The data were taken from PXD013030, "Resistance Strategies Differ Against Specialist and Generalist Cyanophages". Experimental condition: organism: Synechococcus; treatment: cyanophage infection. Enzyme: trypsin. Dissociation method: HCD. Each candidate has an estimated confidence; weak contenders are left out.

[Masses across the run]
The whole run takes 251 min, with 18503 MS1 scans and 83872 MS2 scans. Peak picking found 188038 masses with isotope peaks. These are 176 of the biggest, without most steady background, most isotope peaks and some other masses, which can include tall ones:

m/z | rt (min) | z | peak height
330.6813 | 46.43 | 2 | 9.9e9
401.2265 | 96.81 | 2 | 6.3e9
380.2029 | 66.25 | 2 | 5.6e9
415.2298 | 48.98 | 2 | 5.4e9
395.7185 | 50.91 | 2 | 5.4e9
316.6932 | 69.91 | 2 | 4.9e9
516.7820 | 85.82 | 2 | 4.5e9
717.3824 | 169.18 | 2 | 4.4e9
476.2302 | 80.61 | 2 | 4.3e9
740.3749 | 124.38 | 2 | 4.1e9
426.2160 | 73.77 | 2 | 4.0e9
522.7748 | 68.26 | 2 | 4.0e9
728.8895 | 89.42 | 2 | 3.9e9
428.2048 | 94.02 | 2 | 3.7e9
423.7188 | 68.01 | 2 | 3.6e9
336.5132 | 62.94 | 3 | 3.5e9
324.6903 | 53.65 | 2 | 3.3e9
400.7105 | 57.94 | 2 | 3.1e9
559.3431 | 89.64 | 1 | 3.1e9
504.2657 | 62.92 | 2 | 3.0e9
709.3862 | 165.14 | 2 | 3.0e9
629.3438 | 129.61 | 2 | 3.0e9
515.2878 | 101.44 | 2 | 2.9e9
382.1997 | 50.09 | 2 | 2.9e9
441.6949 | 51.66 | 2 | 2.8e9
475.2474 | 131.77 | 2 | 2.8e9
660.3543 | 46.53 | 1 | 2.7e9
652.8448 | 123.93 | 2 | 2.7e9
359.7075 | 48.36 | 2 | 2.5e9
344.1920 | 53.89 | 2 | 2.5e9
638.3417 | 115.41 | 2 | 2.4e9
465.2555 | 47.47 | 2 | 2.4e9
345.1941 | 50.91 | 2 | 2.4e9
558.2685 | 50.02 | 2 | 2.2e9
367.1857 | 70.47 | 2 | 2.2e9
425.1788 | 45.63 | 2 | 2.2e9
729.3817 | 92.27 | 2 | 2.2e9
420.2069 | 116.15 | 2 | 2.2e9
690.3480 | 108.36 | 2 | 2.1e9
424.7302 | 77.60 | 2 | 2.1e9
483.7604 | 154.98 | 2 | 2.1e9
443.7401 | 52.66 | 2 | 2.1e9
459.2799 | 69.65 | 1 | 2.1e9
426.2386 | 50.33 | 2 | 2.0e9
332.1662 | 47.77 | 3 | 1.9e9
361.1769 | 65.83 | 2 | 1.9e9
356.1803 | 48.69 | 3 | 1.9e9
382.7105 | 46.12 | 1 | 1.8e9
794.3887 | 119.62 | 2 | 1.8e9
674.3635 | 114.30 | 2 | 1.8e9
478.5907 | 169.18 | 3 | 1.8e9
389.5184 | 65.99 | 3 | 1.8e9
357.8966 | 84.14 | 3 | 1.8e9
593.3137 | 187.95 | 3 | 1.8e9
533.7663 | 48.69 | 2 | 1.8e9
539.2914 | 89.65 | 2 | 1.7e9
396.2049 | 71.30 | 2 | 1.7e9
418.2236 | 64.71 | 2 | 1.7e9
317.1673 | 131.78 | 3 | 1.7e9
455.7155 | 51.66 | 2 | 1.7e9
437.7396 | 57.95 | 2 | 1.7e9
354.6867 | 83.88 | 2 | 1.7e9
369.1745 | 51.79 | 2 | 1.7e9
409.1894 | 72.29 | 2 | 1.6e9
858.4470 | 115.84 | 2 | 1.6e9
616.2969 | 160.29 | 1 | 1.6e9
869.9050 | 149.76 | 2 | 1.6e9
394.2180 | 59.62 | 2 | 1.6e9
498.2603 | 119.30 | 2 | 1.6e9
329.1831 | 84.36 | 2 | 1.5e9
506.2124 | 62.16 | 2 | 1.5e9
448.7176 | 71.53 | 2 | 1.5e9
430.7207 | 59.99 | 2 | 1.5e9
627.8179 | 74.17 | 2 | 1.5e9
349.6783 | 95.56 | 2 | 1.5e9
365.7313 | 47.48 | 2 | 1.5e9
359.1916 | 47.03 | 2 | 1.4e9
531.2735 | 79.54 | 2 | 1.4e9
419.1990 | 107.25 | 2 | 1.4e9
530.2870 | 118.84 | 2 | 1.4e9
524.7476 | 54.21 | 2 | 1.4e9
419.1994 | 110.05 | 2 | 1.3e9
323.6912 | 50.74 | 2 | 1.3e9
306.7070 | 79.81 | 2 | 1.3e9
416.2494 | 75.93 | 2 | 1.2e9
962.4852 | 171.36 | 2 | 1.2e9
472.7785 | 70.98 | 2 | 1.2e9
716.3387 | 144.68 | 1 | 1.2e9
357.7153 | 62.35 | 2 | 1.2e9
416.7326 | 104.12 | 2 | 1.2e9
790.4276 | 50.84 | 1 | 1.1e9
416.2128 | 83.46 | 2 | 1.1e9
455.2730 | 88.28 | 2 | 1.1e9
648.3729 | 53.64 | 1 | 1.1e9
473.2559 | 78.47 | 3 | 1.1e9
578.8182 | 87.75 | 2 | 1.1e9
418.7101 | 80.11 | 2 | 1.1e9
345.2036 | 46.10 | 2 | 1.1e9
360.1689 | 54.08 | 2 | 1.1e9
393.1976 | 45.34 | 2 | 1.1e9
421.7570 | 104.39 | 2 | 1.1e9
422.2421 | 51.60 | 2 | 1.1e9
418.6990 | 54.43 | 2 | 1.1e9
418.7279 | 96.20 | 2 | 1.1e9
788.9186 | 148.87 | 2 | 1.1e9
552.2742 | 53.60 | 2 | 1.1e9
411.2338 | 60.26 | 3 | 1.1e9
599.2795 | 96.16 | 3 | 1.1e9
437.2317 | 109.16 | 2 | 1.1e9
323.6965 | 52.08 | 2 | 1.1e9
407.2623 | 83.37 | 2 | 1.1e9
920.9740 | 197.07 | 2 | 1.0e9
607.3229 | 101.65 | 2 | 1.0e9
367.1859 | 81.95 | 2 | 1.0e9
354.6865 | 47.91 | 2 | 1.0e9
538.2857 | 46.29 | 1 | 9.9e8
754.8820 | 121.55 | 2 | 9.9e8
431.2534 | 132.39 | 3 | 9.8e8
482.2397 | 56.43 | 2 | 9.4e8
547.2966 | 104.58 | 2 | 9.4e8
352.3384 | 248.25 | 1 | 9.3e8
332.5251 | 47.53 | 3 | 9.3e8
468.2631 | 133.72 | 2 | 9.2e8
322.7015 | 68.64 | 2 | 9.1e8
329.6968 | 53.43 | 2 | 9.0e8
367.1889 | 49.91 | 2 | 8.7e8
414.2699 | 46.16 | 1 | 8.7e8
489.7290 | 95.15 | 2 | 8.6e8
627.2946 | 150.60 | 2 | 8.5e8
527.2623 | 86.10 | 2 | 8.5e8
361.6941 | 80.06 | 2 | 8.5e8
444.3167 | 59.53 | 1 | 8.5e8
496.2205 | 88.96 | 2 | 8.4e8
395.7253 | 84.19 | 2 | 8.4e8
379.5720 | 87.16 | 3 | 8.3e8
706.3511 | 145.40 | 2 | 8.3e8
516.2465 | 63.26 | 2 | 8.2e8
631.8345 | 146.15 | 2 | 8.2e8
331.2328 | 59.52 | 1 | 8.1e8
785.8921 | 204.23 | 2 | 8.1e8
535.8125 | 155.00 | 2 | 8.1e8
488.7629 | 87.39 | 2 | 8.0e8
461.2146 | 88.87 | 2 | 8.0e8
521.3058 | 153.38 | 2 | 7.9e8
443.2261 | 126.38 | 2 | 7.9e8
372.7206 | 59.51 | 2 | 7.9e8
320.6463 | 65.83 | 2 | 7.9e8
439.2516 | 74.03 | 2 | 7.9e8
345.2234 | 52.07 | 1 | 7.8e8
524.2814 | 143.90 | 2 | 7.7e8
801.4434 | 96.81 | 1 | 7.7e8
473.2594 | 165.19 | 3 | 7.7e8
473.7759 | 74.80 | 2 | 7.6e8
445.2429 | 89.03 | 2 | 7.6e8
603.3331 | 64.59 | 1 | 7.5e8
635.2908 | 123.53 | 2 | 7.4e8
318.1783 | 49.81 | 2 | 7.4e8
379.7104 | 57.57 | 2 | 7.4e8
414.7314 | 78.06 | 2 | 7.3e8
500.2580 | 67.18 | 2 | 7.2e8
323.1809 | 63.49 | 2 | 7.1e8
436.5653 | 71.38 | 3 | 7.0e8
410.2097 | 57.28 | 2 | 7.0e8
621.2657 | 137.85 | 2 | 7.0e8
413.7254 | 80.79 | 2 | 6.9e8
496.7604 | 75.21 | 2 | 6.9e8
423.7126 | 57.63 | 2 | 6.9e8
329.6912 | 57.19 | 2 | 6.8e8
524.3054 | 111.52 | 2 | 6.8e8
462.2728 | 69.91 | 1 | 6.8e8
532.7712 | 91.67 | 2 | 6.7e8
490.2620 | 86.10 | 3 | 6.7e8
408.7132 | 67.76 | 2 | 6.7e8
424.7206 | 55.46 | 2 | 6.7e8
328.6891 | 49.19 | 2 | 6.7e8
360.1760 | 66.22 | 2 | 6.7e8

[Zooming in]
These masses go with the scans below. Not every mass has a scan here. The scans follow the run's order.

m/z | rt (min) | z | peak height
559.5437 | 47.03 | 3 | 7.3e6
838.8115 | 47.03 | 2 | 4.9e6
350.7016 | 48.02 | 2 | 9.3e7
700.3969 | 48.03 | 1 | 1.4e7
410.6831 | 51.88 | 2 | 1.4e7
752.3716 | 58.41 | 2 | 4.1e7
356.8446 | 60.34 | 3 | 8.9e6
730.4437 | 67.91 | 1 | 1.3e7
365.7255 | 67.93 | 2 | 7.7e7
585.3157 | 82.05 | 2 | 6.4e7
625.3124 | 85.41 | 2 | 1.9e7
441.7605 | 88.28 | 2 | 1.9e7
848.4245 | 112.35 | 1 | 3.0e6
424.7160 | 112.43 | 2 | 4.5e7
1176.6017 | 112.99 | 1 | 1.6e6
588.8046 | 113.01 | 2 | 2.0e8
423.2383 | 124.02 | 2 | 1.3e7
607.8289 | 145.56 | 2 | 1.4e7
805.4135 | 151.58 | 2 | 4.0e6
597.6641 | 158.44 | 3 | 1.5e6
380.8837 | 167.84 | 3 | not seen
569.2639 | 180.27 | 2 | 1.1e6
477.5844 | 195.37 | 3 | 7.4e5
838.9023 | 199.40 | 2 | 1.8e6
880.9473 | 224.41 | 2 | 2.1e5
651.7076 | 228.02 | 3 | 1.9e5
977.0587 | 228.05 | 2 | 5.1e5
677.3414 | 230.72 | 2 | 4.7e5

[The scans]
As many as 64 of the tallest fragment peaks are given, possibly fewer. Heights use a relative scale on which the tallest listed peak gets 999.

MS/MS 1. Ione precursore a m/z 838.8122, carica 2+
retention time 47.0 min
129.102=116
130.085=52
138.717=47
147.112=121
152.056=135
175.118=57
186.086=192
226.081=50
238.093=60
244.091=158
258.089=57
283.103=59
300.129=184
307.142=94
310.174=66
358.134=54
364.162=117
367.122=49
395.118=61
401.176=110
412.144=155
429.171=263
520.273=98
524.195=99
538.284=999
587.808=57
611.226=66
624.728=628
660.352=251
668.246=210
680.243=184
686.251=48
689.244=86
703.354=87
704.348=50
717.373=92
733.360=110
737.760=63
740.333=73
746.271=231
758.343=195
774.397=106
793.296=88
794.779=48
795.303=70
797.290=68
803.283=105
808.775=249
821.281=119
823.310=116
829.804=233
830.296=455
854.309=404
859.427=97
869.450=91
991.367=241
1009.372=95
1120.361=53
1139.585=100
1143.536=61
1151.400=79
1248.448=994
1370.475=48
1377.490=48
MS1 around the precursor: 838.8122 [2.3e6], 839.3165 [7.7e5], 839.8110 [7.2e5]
Top hit: ANNEPC[+57.0215]HGEGSC[+57.0215]GC[+57.0215]K, probability 0.99
Labelled peaks: y(1)-H2O at 129.10; y(1)-NH3 at 130.09; y(1) at 147.11; b(2) at 186.09; int NE-H2O at 226.08; int NE at 244.09; int PC[+57.0215] at 258.09; b(3)-NH3 at 283.10; b(3) at 300.13; y(2) at 307.14; int NNE at 358.13; y(3) at 364.16; a(4) at 401.18; b(4)-NH3 at 412.14; b(4) at 429.17; y(4) at 524.20; y(5) at 611.23; y(11)++ at 624.73; y(6) at 668.25; y(12)-H2O++ at 680.24; b(6) at 686.25; y(12)++ at 689.24; y(13)-NH3++ at 737.76; y(13)++ at 746.27; y(14)-NH3++ at 794.78; y(7) at 797.29; b(7) at 823.31; precursor-H2O++ at 829.80; precursor-NH3++ at 830.30; y(8) at 854.31; y(9) at 991.37; b(9) at 1009.37; y(10) at 1151.40; y(11) at 1248.45; b(13) at 1370.48; y(12) at 1377.49

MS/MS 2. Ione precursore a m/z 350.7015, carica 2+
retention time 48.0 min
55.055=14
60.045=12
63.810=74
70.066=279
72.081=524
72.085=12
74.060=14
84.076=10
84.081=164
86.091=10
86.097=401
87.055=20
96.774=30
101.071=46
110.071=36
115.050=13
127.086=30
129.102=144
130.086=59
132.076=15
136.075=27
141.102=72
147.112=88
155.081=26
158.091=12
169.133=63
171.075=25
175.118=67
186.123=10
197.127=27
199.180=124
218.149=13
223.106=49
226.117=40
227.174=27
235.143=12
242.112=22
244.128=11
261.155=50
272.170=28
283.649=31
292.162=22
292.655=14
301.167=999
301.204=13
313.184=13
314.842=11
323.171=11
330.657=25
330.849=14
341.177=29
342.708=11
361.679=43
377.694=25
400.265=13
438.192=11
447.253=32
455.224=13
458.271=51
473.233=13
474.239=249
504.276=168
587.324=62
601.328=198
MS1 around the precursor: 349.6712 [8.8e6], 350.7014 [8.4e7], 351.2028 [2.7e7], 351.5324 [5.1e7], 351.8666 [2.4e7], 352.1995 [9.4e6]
Top hit: VPGSVNK, probability 0.99
Labelled peaks: immonium S at 60.05; immonium P at 70.07; immonium V at 72.08; immonium K-NH3 at 84.08; immonium N at 87.06; int PG-CO at 127.09; y(1)-H2O at 129.10; y(1)-NH3 at 130.09; y(1) at 147.11; int PG at 155.08; a(2) at 169.13; b(2) at 197.13; int PGS at 242.11; y(2)-NH3 at 244.13; y(2) at 261.16; y(6)-H2O++ at 292.16; y(6)-NH3++ at 292.66; y(6)++ at 301.17; a(4) at 313.18; b(4)-H2O at 323.17; b(4) at 341.18; y(4) at 447.25; int PGSVN at 455.22; y(5) at 504.28; y(6) at 601.33

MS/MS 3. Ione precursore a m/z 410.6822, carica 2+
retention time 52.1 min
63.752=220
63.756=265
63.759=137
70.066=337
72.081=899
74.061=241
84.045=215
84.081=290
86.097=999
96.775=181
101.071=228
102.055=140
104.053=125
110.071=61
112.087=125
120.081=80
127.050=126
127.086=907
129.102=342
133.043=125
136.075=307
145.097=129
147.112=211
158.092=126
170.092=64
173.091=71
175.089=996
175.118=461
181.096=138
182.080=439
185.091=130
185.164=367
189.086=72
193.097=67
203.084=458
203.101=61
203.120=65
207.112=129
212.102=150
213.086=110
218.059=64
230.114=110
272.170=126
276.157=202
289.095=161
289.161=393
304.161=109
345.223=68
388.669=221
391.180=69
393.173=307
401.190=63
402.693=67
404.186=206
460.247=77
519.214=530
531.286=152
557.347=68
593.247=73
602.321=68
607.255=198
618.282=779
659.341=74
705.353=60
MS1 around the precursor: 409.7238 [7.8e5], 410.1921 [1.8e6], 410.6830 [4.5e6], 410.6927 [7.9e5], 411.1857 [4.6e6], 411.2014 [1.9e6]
Top hit: AMVDDNR, probability 0.99
Labelled peaks: immonium V at 72.08; immonium M at 104.05; immonium R-NH3 at 112.09; y(1)-NH3 at 158.09; a(2) at 175.09; y(1) at 175.12; b(2) at 203.08; y(2) at 289.16; y(3) at 404.19; y(4) at 519.21; y(5) at 618.28

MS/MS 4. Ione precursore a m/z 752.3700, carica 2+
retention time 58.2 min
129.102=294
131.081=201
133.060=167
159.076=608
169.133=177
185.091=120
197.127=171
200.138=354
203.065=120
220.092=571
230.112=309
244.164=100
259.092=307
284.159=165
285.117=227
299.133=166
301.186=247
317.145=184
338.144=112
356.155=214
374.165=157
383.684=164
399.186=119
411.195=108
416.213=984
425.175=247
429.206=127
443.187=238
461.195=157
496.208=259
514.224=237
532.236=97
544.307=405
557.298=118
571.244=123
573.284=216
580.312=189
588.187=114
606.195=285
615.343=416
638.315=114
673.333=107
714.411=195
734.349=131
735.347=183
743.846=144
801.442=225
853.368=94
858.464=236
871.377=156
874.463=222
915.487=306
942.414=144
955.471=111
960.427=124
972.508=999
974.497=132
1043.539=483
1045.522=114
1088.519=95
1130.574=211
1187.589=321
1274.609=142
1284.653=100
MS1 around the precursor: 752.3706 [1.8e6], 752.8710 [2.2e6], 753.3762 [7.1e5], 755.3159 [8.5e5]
Top hit: SAASGSAGGGSVAKPVSN, probability 0.99
Labelled peaks: a(2) at 131.08; y(1) at 133.06; b(2) at 159.08; int PV-CO at 169.13; int PV at 197.13; int AK at 200.14; y(2)-NH3 at 203.07; y(2) at 220.09; b(3) at 230.11; int PVS at 284.16; b(4)-H2O at 299.13; b(4) at 317.15; b(5)-H2O at 356.16; b(5) at 374.17; y(4)-NH3 at 399.19; y(4) at 416.21; b(6)-H2O at 443.19; b(6) at 461.20; b(7)-H2O at 514.22; b(7) at 532.24; y(5) at 544.31; b(8)-H2O at 571.24; y(6) at 615.34; y(16)++ at 673.33; y(7) at 714.41; y(8) at 801.44; y(9) at 858.46; b(12)-H2O at 871.38; y(10) at 915.49; b(13)-H2O at 942.41; y(11)-NH3 at 955.47; b(13) at 960.43; y(11) at 972.51; y(12) at 1043.54; b(14) at 1088.52; y(13) at 1130.57; y(14) at 1187.59; b(16) at 1284.65

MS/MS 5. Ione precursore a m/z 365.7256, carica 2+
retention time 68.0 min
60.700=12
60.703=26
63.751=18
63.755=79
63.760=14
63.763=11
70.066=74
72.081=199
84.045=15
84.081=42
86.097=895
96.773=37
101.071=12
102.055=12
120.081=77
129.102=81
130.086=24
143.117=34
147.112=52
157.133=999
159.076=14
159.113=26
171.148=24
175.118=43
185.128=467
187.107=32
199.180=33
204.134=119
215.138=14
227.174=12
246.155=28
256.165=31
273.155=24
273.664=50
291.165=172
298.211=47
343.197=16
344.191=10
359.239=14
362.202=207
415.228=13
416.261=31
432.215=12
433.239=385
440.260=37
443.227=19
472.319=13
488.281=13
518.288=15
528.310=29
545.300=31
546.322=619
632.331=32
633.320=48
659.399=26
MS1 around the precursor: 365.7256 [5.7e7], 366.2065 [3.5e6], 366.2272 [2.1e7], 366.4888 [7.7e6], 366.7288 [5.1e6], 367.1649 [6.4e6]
Top hit: ALLAASGK, probability 0.99
Labelled peaks: immonium K-NH3 at 84.08; immonium L/I at 86.10; y(1)-H2O at 129.10; y(1)-NH3 at 130.09; y(1) at 147.11; a(2) at 157.13; int AS at 159.08; b(2) at 185.13; y(2)-NH3 at 187.11; int LL-CO at 199.18; y(2) at 204.13; int LL at 227.17; int LAA at 256.17; y(3)-H2O at 273.16; y(6)++ at 273.66; y(3) at 291.17; b(3) at 298.21; int LAAS at 343.20; y(4)-H2O at 344.19; y(4) at 362.20; y(5)-H2O at 415.23; y(5) at 433.24; y(6)-H2O at 528.31; y(6) at 546.32; y(7) at 659.40

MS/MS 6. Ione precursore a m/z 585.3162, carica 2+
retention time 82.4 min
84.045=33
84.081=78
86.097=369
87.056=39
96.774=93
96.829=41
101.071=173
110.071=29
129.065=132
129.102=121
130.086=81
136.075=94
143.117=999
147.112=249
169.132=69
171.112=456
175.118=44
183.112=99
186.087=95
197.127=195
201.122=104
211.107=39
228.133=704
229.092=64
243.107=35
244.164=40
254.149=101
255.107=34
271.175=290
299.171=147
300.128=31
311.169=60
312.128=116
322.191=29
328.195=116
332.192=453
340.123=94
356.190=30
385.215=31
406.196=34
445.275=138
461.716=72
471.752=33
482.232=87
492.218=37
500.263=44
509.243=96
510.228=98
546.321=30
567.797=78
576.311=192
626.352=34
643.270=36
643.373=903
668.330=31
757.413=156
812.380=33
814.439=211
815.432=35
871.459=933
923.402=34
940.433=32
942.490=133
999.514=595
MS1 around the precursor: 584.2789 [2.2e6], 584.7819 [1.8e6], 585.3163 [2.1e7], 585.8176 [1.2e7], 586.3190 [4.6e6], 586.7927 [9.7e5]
Top hit: GLGAGGNPTIGQK, probability 0.99
Labelled peaks: immonium Q-NH3 at 84.05; immonium K-NH3 at 84.08; immonium L/I at 86.10; immonium N at 87.06; immonium Q at 101.07; int GA at 129.07; y(1)-H2O at 129.10; y(1)-NH3 at 130.09; a(2) at 143.12; y(1) at 147.11; b(2) at 171.11; int GQ at 186.09; b(3) at 228.13; int GGN at 229.09; int GAGG at 243.11; a(4) at 271.18; b(4) at 299.17; int AGGN at 300.13; y(6)++ at 322.19; a(5) at 328.20; y(3) at 332.19; b(5) at 356.19; y(4) at 445.28; y(10)++ at 471.75; y(11)++ at 500.26; b(7)-H2O at 509.24; b(7)-NH3 at 510.23; y(5) at 546.32; precursor-H2O++ at 576.31; y(6)-NH3 at 626.35; y(6) at 643.37; y(7) at 757.41; y(8) at 814.44; y(9) at 871.46; y(10) at 942.49; y(11) at 999.51

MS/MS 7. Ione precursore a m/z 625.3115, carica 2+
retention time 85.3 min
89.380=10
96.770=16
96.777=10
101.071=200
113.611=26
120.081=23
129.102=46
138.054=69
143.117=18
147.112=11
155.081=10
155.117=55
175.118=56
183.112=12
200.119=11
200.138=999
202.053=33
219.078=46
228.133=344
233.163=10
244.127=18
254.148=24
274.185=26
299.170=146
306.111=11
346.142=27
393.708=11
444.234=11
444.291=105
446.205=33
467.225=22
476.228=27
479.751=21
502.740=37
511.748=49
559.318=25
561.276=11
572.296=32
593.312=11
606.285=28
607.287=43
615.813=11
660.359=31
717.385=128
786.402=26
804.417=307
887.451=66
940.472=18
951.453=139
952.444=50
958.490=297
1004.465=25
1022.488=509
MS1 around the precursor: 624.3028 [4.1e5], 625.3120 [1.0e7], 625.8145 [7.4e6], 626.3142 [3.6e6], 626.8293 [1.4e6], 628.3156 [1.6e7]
Top hit: [+57.0215]-AVAM[+15.9949]SGTDGLVR, probability 0.65; something unlisted, probability 0.35
Labelled peaks: a(1) at 101.07; y(1) at 175.12; a(2) at 200.14; int AM[+15.9949] at 219.08; b(2) at 228.13; y(2) at 274.19; b(3) at 299.17; int AM[+15.9949]S at 306.11; y(8)-H2O++ at 393.71; y(9)-CH4SO++ at 444.23; y(4) at 444.29; b(4) at 446.21; y(9)-H2O++ at 467.23; y(9)++ at 476.23; y(10)-CH4SO++ at 479.75; y(10)-H2O++ at 502.74; y(10)++ at 511.75; y(5) at 559.32; y(11)++ at 561.28; precursor-CH4SO++ at 593.31; y(6) at 660.36; y(7) at 717.39; y(8)-H2O at 786.40; y(8) at 804.42; y(9)-CH4SO at 887.45; y(9) at 951.45; y(10)-CH4SO at 958.49; y(10) at 1022.49

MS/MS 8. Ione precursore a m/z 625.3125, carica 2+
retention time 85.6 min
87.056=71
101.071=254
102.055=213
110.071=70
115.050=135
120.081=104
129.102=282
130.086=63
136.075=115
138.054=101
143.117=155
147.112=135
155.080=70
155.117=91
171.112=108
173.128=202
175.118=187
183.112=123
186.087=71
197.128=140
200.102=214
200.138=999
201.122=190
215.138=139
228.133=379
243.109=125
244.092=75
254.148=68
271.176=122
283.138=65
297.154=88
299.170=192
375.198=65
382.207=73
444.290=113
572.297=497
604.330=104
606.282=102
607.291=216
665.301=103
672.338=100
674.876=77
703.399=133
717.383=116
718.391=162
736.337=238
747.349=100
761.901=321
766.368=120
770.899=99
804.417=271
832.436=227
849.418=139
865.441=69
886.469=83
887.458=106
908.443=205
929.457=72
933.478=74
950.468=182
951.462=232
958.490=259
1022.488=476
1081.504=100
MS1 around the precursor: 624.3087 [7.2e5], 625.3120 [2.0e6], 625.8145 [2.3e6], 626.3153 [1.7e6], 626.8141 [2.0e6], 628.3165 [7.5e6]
Top hit: [+57.0215]-AVAM[+15.9949]SGTDGLVR, probability 0.60; something unlisted, probability 0.40
Labelled peaks: a(1) at 101.07; y(1) at 175.12; a(2) at 200.14; b(2) at 228.13; a(3) at 271.18; b(3) at 299.17; b(4)-CH4SO at 382.21; y(4) at 444.29; y(7) at 717.38; y(8) at 804.42; y(9)-CH4SO at 887.46; y(10)-CH4SO at 958.49; y(10) at 1022.49

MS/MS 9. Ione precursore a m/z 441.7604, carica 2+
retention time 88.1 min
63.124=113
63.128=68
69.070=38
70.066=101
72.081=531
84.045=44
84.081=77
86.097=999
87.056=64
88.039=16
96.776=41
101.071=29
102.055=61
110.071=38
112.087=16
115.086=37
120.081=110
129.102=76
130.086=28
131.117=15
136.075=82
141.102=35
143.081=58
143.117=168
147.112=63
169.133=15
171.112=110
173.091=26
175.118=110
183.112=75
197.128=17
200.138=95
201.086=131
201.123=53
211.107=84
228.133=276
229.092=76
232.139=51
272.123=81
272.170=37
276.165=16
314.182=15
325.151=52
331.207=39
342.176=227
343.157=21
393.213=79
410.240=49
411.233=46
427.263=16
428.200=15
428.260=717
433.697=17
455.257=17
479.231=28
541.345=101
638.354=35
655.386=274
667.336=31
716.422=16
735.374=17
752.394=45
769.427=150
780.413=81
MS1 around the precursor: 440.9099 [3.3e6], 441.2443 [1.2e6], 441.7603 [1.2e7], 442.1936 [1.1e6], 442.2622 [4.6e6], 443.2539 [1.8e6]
Top hit: INNLPVGR, probability 0.99
Labelled peaks: immonium P at 70.07; immonium V at 72.08; immonium L/I at 86.10; immonium N at 87.06; immonium R-NH3 at 112.09; int PV-CO at 169.13; y(1) at 175.12; int PV at 197.13; a(2) at 200.14; b(2)-NH3 at 211.11; b(2) at 228.13; int NN at 229.09; y(2) at 232.14; a(3) at 314.18; b(3)-NH3 at 325.15; y(3) at 331.21; b(3) at 342.18; y(4)-NH3 at 411.23; a(4) at 427.26; y(4) at 428.26; b(4) at 455.26; y(5) at 541.35; y(6)-NH3 at 638.35; y(6) at 655.39; y(7)-NH3 at 752.39; y(7) at 769.43

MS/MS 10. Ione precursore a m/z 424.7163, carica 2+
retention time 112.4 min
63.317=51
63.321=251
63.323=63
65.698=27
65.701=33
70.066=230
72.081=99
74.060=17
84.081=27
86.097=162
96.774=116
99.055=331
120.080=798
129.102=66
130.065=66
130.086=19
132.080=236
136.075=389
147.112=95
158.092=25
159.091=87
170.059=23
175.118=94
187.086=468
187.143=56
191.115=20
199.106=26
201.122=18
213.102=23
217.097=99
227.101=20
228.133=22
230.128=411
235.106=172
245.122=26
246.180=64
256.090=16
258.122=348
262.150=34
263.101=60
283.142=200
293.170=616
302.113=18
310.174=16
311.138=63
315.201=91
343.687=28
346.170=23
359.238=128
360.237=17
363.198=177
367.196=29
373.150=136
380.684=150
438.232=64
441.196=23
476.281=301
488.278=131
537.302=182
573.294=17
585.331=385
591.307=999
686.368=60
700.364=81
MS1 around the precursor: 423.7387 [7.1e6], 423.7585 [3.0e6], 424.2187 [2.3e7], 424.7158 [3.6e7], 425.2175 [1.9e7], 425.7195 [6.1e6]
Top hit: AWDITSR, probability 0.99
Labelled peaks: immonium T at 74.06; immonium L/I at 86.10; y(1)-NH3 at 158.09; immonium W at 159.09; y(1) at 175.12; a(2) at 230.13; y(2)-NH3 at 245.12; b(2) at 258.12; y(2) at 262.15; y(3)-NH3 at 346.17; y(3) at 363.20; b(3) at 373.15; y(6)-NH3++ at 380.68; y(4) at 476.28; y(5)-H2O at 573.29; y(5) at 591.31

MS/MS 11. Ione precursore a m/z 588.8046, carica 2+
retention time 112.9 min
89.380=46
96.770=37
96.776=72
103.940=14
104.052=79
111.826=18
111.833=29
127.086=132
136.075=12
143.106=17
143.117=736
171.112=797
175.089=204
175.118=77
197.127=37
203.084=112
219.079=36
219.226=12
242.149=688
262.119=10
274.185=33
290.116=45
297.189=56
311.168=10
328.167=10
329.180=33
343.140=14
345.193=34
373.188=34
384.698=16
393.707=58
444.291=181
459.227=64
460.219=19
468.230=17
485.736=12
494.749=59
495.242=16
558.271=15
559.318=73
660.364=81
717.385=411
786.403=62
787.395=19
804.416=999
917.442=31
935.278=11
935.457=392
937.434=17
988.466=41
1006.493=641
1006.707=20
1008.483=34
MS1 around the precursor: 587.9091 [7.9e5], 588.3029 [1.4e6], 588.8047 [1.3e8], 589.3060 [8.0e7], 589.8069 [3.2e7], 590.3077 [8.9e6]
Top hit: AVAMSGTDGLVR, probability 0.99
Labelled peaks: immonium M at 104.05; a(2) at 143.12; b(2) at 171.11; int AM-CO at 175.09; y(1) at 175.12; int AM at 203.08; int MS at 219.08; b(3) at 242.15; y(2) at 274.19; int AMS at 290.12; a(4) at 345.19; b(4) at 373.19; y(8)-H2O++ at 393.71; y(4) at 444.29; y(9)-H2O++ at 459.23; b(5) at 460.22; y(9)++ at 468.23; y(10)-H2O++ at 494.75; y(10)-NH3++ at 495.24; y(5) at 559.32; y(6) at 660.36; y(7) at 717.39; y(8)-H2O at 786.40; y(8)-NH3 at 787.40; y(8) at 804.42; y(9)-H2O at 917.44; y(9) at 935.46; y(10) at 1006.49

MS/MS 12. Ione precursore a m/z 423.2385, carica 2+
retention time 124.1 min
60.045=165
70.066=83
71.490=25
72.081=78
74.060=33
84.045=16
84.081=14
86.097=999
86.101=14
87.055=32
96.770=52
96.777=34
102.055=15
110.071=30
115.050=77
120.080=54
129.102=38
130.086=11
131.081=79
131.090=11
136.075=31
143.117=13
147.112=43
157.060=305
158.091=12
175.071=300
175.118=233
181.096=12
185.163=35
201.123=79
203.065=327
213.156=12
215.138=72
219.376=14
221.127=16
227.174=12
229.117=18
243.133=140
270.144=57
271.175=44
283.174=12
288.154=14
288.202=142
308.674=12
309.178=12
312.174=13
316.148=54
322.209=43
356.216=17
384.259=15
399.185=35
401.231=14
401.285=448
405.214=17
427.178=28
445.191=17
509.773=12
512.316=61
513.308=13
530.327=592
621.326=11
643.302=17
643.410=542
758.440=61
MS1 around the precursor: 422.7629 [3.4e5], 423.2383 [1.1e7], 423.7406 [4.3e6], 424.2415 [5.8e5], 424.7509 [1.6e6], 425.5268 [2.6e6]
Top hit: SDLELIR, probability 0.99
Labelled peaks: a(1) at 60.05; immonium E-H2O at 84.05; immonium L/I at 86.10; immonium E at 102.06; y(1)-NH3 at 158.09; a(2) at 175.07; y(1) at 175.12; int DL-CO at 201.12; b(2) at 203.07; int LE-CO at 215.14; int LI at 227.17; int DL at 229.12; int LE at 243.13; y(2)-NH3 at 271.18; a(3) at 288.15; y(2) at 288.20; b(3) at 316.15; y(5)++ at 322.21; int LEL at 356.22; y(3)-NH3 at 384.26; y(3) at 401.29; b(4)-H2O at 427.18; b(4) at 445.19; y(4)-H2O at 512.32; y(4) at 530.33; y(5) at 643.41; y(6) at 758.44

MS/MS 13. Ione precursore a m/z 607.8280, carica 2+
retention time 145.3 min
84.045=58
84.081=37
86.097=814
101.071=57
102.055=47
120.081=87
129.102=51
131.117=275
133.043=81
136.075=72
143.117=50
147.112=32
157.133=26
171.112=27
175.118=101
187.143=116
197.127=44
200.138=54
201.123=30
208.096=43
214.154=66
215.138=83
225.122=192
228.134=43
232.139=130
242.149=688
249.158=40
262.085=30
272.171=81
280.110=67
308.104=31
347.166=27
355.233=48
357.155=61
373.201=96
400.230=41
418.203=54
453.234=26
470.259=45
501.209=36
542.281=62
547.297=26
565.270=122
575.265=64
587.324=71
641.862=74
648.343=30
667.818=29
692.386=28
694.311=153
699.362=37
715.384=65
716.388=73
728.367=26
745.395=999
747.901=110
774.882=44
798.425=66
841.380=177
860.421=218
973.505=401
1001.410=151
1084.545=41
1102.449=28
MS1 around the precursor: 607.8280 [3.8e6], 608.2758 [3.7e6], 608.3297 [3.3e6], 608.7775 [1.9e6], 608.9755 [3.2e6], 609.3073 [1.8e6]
Top hit: LQLDPTFQPR, probability 0.99
Labelled peaks: immonium Q-NH3 at 84.05; immonium L/I at 86.10; immonium Q at 101.07; immonium F at 120.08; y(1) at 175.12; a(2) at 214.15; b(2)-NH3 at 225.12; b(2) at 242.15; y(2) at 272.17; b(3) at 355.23; y(6)++ at 373.20; y(3) at 400.23; b(4)-NH3 at 453.23; b(4) at 470.26; y(9)-H2O++ at 542.28; y(4) at 547.30; y(5) at 648.34; y(6)-NH3 at 728.37; y(6) at 745.40; y(7) at 860.42; y(8) at 973.51; y(9)-NH3 at 1084.55

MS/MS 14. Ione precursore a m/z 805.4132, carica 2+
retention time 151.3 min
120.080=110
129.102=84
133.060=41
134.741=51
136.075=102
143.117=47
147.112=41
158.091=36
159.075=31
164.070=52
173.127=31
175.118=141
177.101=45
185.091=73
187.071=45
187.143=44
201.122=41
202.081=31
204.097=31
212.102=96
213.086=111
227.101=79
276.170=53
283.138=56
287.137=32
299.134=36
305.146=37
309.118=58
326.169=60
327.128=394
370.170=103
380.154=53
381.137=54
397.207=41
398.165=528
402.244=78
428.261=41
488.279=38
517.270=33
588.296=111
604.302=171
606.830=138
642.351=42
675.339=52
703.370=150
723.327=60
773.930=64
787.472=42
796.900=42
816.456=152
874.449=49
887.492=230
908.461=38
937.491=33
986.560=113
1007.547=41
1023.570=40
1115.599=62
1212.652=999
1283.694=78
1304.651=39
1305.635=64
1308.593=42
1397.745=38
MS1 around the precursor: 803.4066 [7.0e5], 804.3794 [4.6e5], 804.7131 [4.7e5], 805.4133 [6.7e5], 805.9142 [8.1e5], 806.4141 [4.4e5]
Top hit: DPNAPEVALVSDQVR, probability 0.99
Labelled peaks: y(1)-NH3 at 158.09; y(1) at 175.12; a(2) at 185.09; int PN at 212.10; b(2) at 213.09; int PE at 227.10; int PNA at 283.14; a(3) at 299.13; b(3)-H2O at 309.12; int PEV at 326.17; b(3) at 327.13; a(4) at 370.17; b(4)-H2O at 380.15; b(4)-NH3 at 381.14; int APEV at 397.21; b(4) at 398.17; y(3) at 402.24; y(4) at 517.27; y(5) at 604.30; y(11)++ at 606.83; y(12)++ at 642.35; y(6) at 703.37; b(7) at 723.33; precursor-NH3++ at 796.90; y(7) at 816.46; y(8) at 887.49; y(9) at 986.56; y(10) at 1115.60; y(11) at 1212.65; y(12) at 1283.69

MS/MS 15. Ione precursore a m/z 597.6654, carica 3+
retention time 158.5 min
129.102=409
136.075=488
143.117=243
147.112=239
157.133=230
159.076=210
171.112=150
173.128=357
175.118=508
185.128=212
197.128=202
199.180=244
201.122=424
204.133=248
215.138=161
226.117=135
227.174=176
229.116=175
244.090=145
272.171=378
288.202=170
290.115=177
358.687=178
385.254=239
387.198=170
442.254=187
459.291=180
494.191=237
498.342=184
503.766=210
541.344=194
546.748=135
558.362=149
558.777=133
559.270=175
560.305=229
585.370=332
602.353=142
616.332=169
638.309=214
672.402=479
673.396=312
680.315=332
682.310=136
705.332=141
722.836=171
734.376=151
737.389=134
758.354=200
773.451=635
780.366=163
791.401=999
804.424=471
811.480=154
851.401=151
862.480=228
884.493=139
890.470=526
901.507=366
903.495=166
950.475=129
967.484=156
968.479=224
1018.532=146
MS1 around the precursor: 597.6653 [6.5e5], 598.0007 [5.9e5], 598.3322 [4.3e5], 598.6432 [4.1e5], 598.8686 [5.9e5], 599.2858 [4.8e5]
Top hit: RIESFTGVQTSSLLPR, probability 0.99
Labelled peaks: y(1) at 175.12; y(2) at 272.17; b(6)-H2O++ at 358.69; y(3) at 385.25; b(7)-H2O++ at 387.20; y(8)-H2O++ at 442.25; y(4) at 498.34; y(5) at 585.37; y(6) at 672.40; b(6) at 734.38; y(7) at 773.45; b(7) at 791.40; a(8) at 862.48; b(8) at 890.47; y(8) at 901.51; b(9) at 1018.53

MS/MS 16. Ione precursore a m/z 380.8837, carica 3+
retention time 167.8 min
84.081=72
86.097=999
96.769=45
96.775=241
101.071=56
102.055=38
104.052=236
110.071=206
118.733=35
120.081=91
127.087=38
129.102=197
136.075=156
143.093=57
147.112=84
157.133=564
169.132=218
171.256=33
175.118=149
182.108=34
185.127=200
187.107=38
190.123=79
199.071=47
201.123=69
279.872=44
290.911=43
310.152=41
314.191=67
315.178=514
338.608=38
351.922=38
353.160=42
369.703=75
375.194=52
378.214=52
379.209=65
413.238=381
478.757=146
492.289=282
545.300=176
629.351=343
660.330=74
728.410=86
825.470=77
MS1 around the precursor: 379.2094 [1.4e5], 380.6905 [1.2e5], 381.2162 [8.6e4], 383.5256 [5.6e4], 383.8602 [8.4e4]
Top hit: AIMPVHLFGR, probability 0.50; ALMPVHLFGR, probability 0.50
Labelled peaks under the best match: immonium L/I at 86.10; immonium M at 104.05; immonium H at 110.07; immonium F at 120.08; a(2) at 157.13; y(1) at 175.12; b(2) at 185.13; y(5)++ at 315.18; y(3) at 379.21; y(7)++ at 413.24; y(8)++ at 478.76; y(4) at 492.29; y(5) at 629.35; y(6) at 728.41; y(7) at 825.47

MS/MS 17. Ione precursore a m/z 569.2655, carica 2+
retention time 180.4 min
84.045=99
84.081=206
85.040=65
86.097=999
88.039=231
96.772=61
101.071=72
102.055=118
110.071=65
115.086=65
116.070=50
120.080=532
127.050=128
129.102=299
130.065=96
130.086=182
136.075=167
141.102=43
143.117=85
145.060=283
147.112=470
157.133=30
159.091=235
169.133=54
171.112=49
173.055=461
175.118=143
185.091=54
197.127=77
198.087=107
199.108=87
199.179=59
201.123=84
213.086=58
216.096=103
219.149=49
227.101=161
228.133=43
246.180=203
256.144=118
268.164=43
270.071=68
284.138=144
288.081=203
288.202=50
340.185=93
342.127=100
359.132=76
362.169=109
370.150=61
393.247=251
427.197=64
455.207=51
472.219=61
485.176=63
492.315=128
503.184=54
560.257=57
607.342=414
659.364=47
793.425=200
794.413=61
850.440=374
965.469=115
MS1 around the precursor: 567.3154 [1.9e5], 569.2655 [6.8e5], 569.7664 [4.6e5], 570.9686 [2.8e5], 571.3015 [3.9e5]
Top hit: DGDGWDVFVK, probability 0.99
Labelled peaks: immonium K-NH3 at 84.08; a(1) at 88.04; immonium F at 120.08; y(1)-H2O at 129.10; y(1)-NH3 at 130.09; a(2) at 145.06; y(1) at 147.11; immonium W at 159.09; b(2) at 173.06; y(2) at 246.18; b(3)-H2O at 270.07; b(3) at 288.08; int DGW at 359.13; int DVF at 362.17; y(3) at 393.25; y(4) at 492.32; precursor-H2O++ at 560.26; y(5) at 607.34; y(6) at 793.43; y(7) at 850.44; y(8) at 965.47

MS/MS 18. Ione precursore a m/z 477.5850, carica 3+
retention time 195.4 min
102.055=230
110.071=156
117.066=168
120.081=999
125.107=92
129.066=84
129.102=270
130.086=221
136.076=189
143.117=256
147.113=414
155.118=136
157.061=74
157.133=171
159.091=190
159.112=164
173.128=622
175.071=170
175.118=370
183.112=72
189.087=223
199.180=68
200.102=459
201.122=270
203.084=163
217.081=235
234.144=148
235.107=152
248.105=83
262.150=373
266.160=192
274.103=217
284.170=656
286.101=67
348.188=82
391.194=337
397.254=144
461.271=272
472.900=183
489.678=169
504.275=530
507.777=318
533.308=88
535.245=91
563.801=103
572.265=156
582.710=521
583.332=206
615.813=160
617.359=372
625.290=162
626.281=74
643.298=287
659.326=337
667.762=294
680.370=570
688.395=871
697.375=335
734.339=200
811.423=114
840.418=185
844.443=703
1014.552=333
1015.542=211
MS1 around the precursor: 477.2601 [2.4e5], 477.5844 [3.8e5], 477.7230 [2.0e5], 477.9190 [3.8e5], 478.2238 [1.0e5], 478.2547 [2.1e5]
Top hit: LSSEGLFNWLHK, probability 0.99
Labelled peaks: immonium E at 102.06; immonium H at 110.07; immonium F at 120.08; y(1)-H2O at 129.10; y(1)-NH3 at 130.09; y(1) at 147.11; immonium W at 159.09; a(2) at 173.13; b(2)-H2O at 183.11; b(2) at 201.12; y(2)-H2O at 266.16; int SEG at 274.10; y(2) at 284.17; y(3) at 397.25; y(8)++ at 507.78; y(4) at 583.33; y(10)++ at 615.81; y(11)++ at 659.33; y(5) at 697.38; y(6) at 844.44; y(8) at 1014.55

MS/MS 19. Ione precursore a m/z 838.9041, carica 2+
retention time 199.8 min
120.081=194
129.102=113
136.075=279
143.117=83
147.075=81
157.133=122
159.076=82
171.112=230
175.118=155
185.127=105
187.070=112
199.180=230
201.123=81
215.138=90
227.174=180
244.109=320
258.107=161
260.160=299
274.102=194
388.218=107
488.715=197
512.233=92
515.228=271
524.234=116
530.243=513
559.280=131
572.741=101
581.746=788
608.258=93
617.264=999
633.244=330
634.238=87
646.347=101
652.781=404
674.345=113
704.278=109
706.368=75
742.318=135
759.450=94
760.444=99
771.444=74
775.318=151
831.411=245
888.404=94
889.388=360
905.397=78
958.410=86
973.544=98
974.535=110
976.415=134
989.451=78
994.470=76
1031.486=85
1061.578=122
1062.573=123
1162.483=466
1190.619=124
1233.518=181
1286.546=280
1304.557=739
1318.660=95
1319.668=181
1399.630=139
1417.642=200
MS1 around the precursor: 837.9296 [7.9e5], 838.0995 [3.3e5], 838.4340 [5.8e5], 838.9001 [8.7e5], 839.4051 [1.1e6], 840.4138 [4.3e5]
Top hit: TPTTEPDFSADAALIGA, probability 0.95
Labelled peaks: immonium F at 120.08; y(2) at 147.08; a(2) at 171.11; int ADA at 258.11; y(3) at 260.16; int SAD at 274.10; b(5)-H2O at 512.23; b(5) at 530.24; int PDFSAD at 633.24; b(7) at 742.32; b(8) at 889.39; b(9)-H2O at 958.41; b(9) at 976.42; b(11) at 1162.48; b(12) at 1233.52; b(13)-H2O at 1286.55; b(13) at 1304.56; b(14)-H2O at 1399.63; b(14) at 1417.64

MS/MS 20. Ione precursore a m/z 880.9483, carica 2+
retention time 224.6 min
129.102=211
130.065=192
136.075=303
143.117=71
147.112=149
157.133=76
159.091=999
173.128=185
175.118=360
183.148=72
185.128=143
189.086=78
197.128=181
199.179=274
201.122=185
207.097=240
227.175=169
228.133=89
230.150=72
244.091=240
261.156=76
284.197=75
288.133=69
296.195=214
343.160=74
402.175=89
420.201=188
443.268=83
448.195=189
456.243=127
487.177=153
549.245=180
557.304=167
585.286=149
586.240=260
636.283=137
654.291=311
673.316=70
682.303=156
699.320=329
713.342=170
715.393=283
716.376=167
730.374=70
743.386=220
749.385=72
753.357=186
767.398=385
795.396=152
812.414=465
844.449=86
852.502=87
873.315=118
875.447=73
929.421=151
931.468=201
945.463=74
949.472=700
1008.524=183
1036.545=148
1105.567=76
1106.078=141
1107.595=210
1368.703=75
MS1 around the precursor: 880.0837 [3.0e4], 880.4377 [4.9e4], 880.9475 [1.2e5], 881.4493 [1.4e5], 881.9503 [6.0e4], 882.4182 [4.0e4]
Top hit: LIDQDQVPVVFGGWTS, probability 0.99
Labelled peaks: immonium W at 159.09; y(2)-H2O at 189.09; a(2) at 199.18; y(2) at 207.10; b(2) at 227.18; int VPV at 296.20; int DQV at 343.16; int GGWT at 402.18; int FGGW at 448.20; int DQDQ at 487.18; int PVVFGG at 557.30; b(5) at 585.29; y(6)-H2O at 636.28; y(6) at 654.29; b(6) at 713.34; y(7) at 753.36; b(7)-NH3 at 795.40; b(7) at 812.41; y(9)-H2O at 931.47; y(9) at 949.47; b(9) at 1008.52; b(10) at 1107.60; b(13) at 1368.70

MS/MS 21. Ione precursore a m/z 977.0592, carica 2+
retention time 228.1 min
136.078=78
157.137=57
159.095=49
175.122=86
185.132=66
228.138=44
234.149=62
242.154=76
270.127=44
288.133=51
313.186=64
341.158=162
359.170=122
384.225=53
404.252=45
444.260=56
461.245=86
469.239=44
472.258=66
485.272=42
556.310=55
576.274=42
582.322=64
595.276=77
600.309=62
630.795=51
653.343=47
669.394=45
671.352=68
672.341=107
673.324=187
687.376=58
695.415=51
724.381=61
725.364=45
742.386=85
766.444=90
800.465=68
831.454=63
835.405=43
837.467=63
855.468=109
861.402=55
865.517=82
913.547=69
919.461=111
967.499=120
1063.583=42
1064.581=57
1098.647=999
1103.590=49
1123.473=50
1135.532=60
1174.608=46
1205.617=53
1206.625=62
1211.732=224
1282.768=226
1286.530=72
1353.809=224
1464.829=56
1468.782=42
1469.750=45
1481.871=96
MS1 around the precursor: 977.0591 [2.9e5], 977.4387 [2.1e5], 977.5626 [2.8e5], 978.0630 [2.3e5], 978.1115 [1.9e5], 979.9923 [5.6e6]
Top hit: WTALQAALPATAQLLAVSK, probability 0.99
Labelled peaks: a(1) at 159.10; y(2) at 234.15; b(2)-H2O at 270.13; b(2) at 288.13; int ALQ at 313.19; b(3)-H2O at 341.16; b(3) at 359.17; int ALQA at 384.23; y(4) at 404.25; a(4) at 444.26; int PATAQ at 469.24; b(4) at 472.26; int PATAQL at 582.32; b(5) at 600.31; b(6)-H2O at 653.34; b(6) at 671.35; b(7)-H2O at 724.38; b(7)-NH3 at 725.36; b(7) at 742.39; b(8)-H2O at 837.47; b(8) at 855.47; y(11) at 1098.65; y(12) at 1211.73; y(13) at 1282.77; y(14) at 1353.81; y(15)-NH3 at 1464.83; y(15) at 1481.87

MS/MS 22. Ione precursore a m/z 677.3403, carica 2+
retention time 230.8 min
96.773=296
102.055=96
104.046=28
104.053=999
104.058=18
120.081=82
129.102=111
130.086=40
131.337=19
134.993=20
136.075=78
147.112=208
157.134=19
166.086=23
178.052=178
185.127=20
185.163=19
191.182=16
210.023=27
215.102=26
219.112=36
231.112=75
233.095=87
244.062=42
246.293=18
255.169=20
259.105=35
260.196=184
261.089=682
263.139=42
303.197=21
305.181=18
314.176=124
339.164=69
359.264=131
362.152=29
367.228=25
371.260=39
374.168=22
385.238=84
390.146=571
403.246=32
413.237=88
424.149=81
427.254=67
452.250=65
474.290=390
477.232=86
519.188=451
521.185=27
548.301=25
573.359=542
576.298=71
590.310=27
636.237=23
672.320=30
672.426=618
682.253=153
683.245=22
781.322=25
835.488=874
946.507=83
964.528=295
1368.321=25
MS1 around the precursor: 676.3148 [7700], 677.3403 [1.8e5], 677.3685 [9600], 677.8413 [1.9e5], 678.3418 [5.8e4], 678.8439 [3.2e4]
Top hit: [-17.0265]-QFMEYVVDVLK, probability 0.99
Labelled peaks: immonium E at 102.06; immonium M at 104.05; immonium F at 120.08; y(1)-H2O at 129.10; y(1)-NH3 at 130.09; immonium Y at 136.08; y(1) at 147.11; int VD at 215.10; a(2) at 231.11; int ME-CO at 233.10; b(2) at 259.11; y(2) at 260.20; int ME at 261.09; int YV at 263.14; y(3) at 359.26; a(3) at 362.15; b(3) at 390.15; int VVDV at 413.24; int MEY at 424.15; int VDVL at 427.25; y(4) at 474.29; int YVVD at 477.23; b(4) at 519.19; y(5) at 573.36; y(6) at 672.43; b(5) at 682.25; b(6) at 781.32; y(7) at 835.49; y(8) at 964.53

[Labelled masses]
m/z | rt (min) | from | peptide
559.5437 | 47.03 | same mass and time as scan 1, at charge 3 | ANNEPC[+57.0215]HGEGSC[+57.0215]GC[+57.0215]K
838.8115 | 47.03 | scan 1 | ANNEPC[+57.0215]HGEGSC[+57.0215]GC[+57.0215]K
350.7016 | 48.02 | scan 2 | VPGSVNK
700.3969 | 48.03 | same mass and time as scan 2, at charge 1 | VPGSVNK
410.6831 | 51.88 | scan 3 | AMVDDNR
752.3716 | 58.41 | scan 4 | SAASGSAGGGSVAKPVSN
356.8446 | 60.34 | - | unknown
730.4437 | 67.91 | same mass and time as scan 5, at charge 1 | ALLAASGK
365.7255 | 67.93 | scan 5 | ALLAASGK
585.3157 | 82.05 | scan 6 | GLGAGGNPTIGQK
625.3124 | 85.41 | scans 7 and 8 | [+57.0215]-AVAM[+15.9949]SGTDGLVR (uncertain)
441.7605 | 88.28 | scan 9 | INNLPVGR
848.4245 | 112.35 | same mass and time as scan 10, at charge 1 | AWDITSR
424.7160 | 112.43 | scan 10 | AWDITSR
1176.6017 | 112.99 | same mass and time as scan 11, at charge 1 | AVAMSGTDGLVR
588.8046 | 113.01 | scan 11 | AVAMSGTDGLVR
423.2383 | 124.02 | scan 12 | SDLELIR
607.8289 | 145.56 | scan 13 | LQLDPTFQPR
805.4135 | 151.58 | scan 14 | DPNAPEVALVSDQVR
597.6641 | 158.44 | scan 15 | RIESFTGVQTSSLLPR
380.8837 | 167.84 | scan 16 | AIMPVHLFGR (I or L uncertain)
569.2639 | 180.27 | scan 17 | DGDGWDVFVK
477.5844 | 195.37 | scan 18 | LSSEGLFNWLHK
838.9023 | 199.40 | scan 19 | TPTTEPDFSADAALIGA
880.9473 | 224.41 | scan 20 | LIDQDQVPVVFGGWTS
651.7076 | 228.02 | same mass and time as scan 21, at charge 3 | WTALQAALPATAQLLAVSK
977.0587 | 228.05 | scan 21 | WTALQAALPATAQLLAVSK
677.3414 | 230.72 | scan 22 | [-17.0265]-QFMEYVVDVLK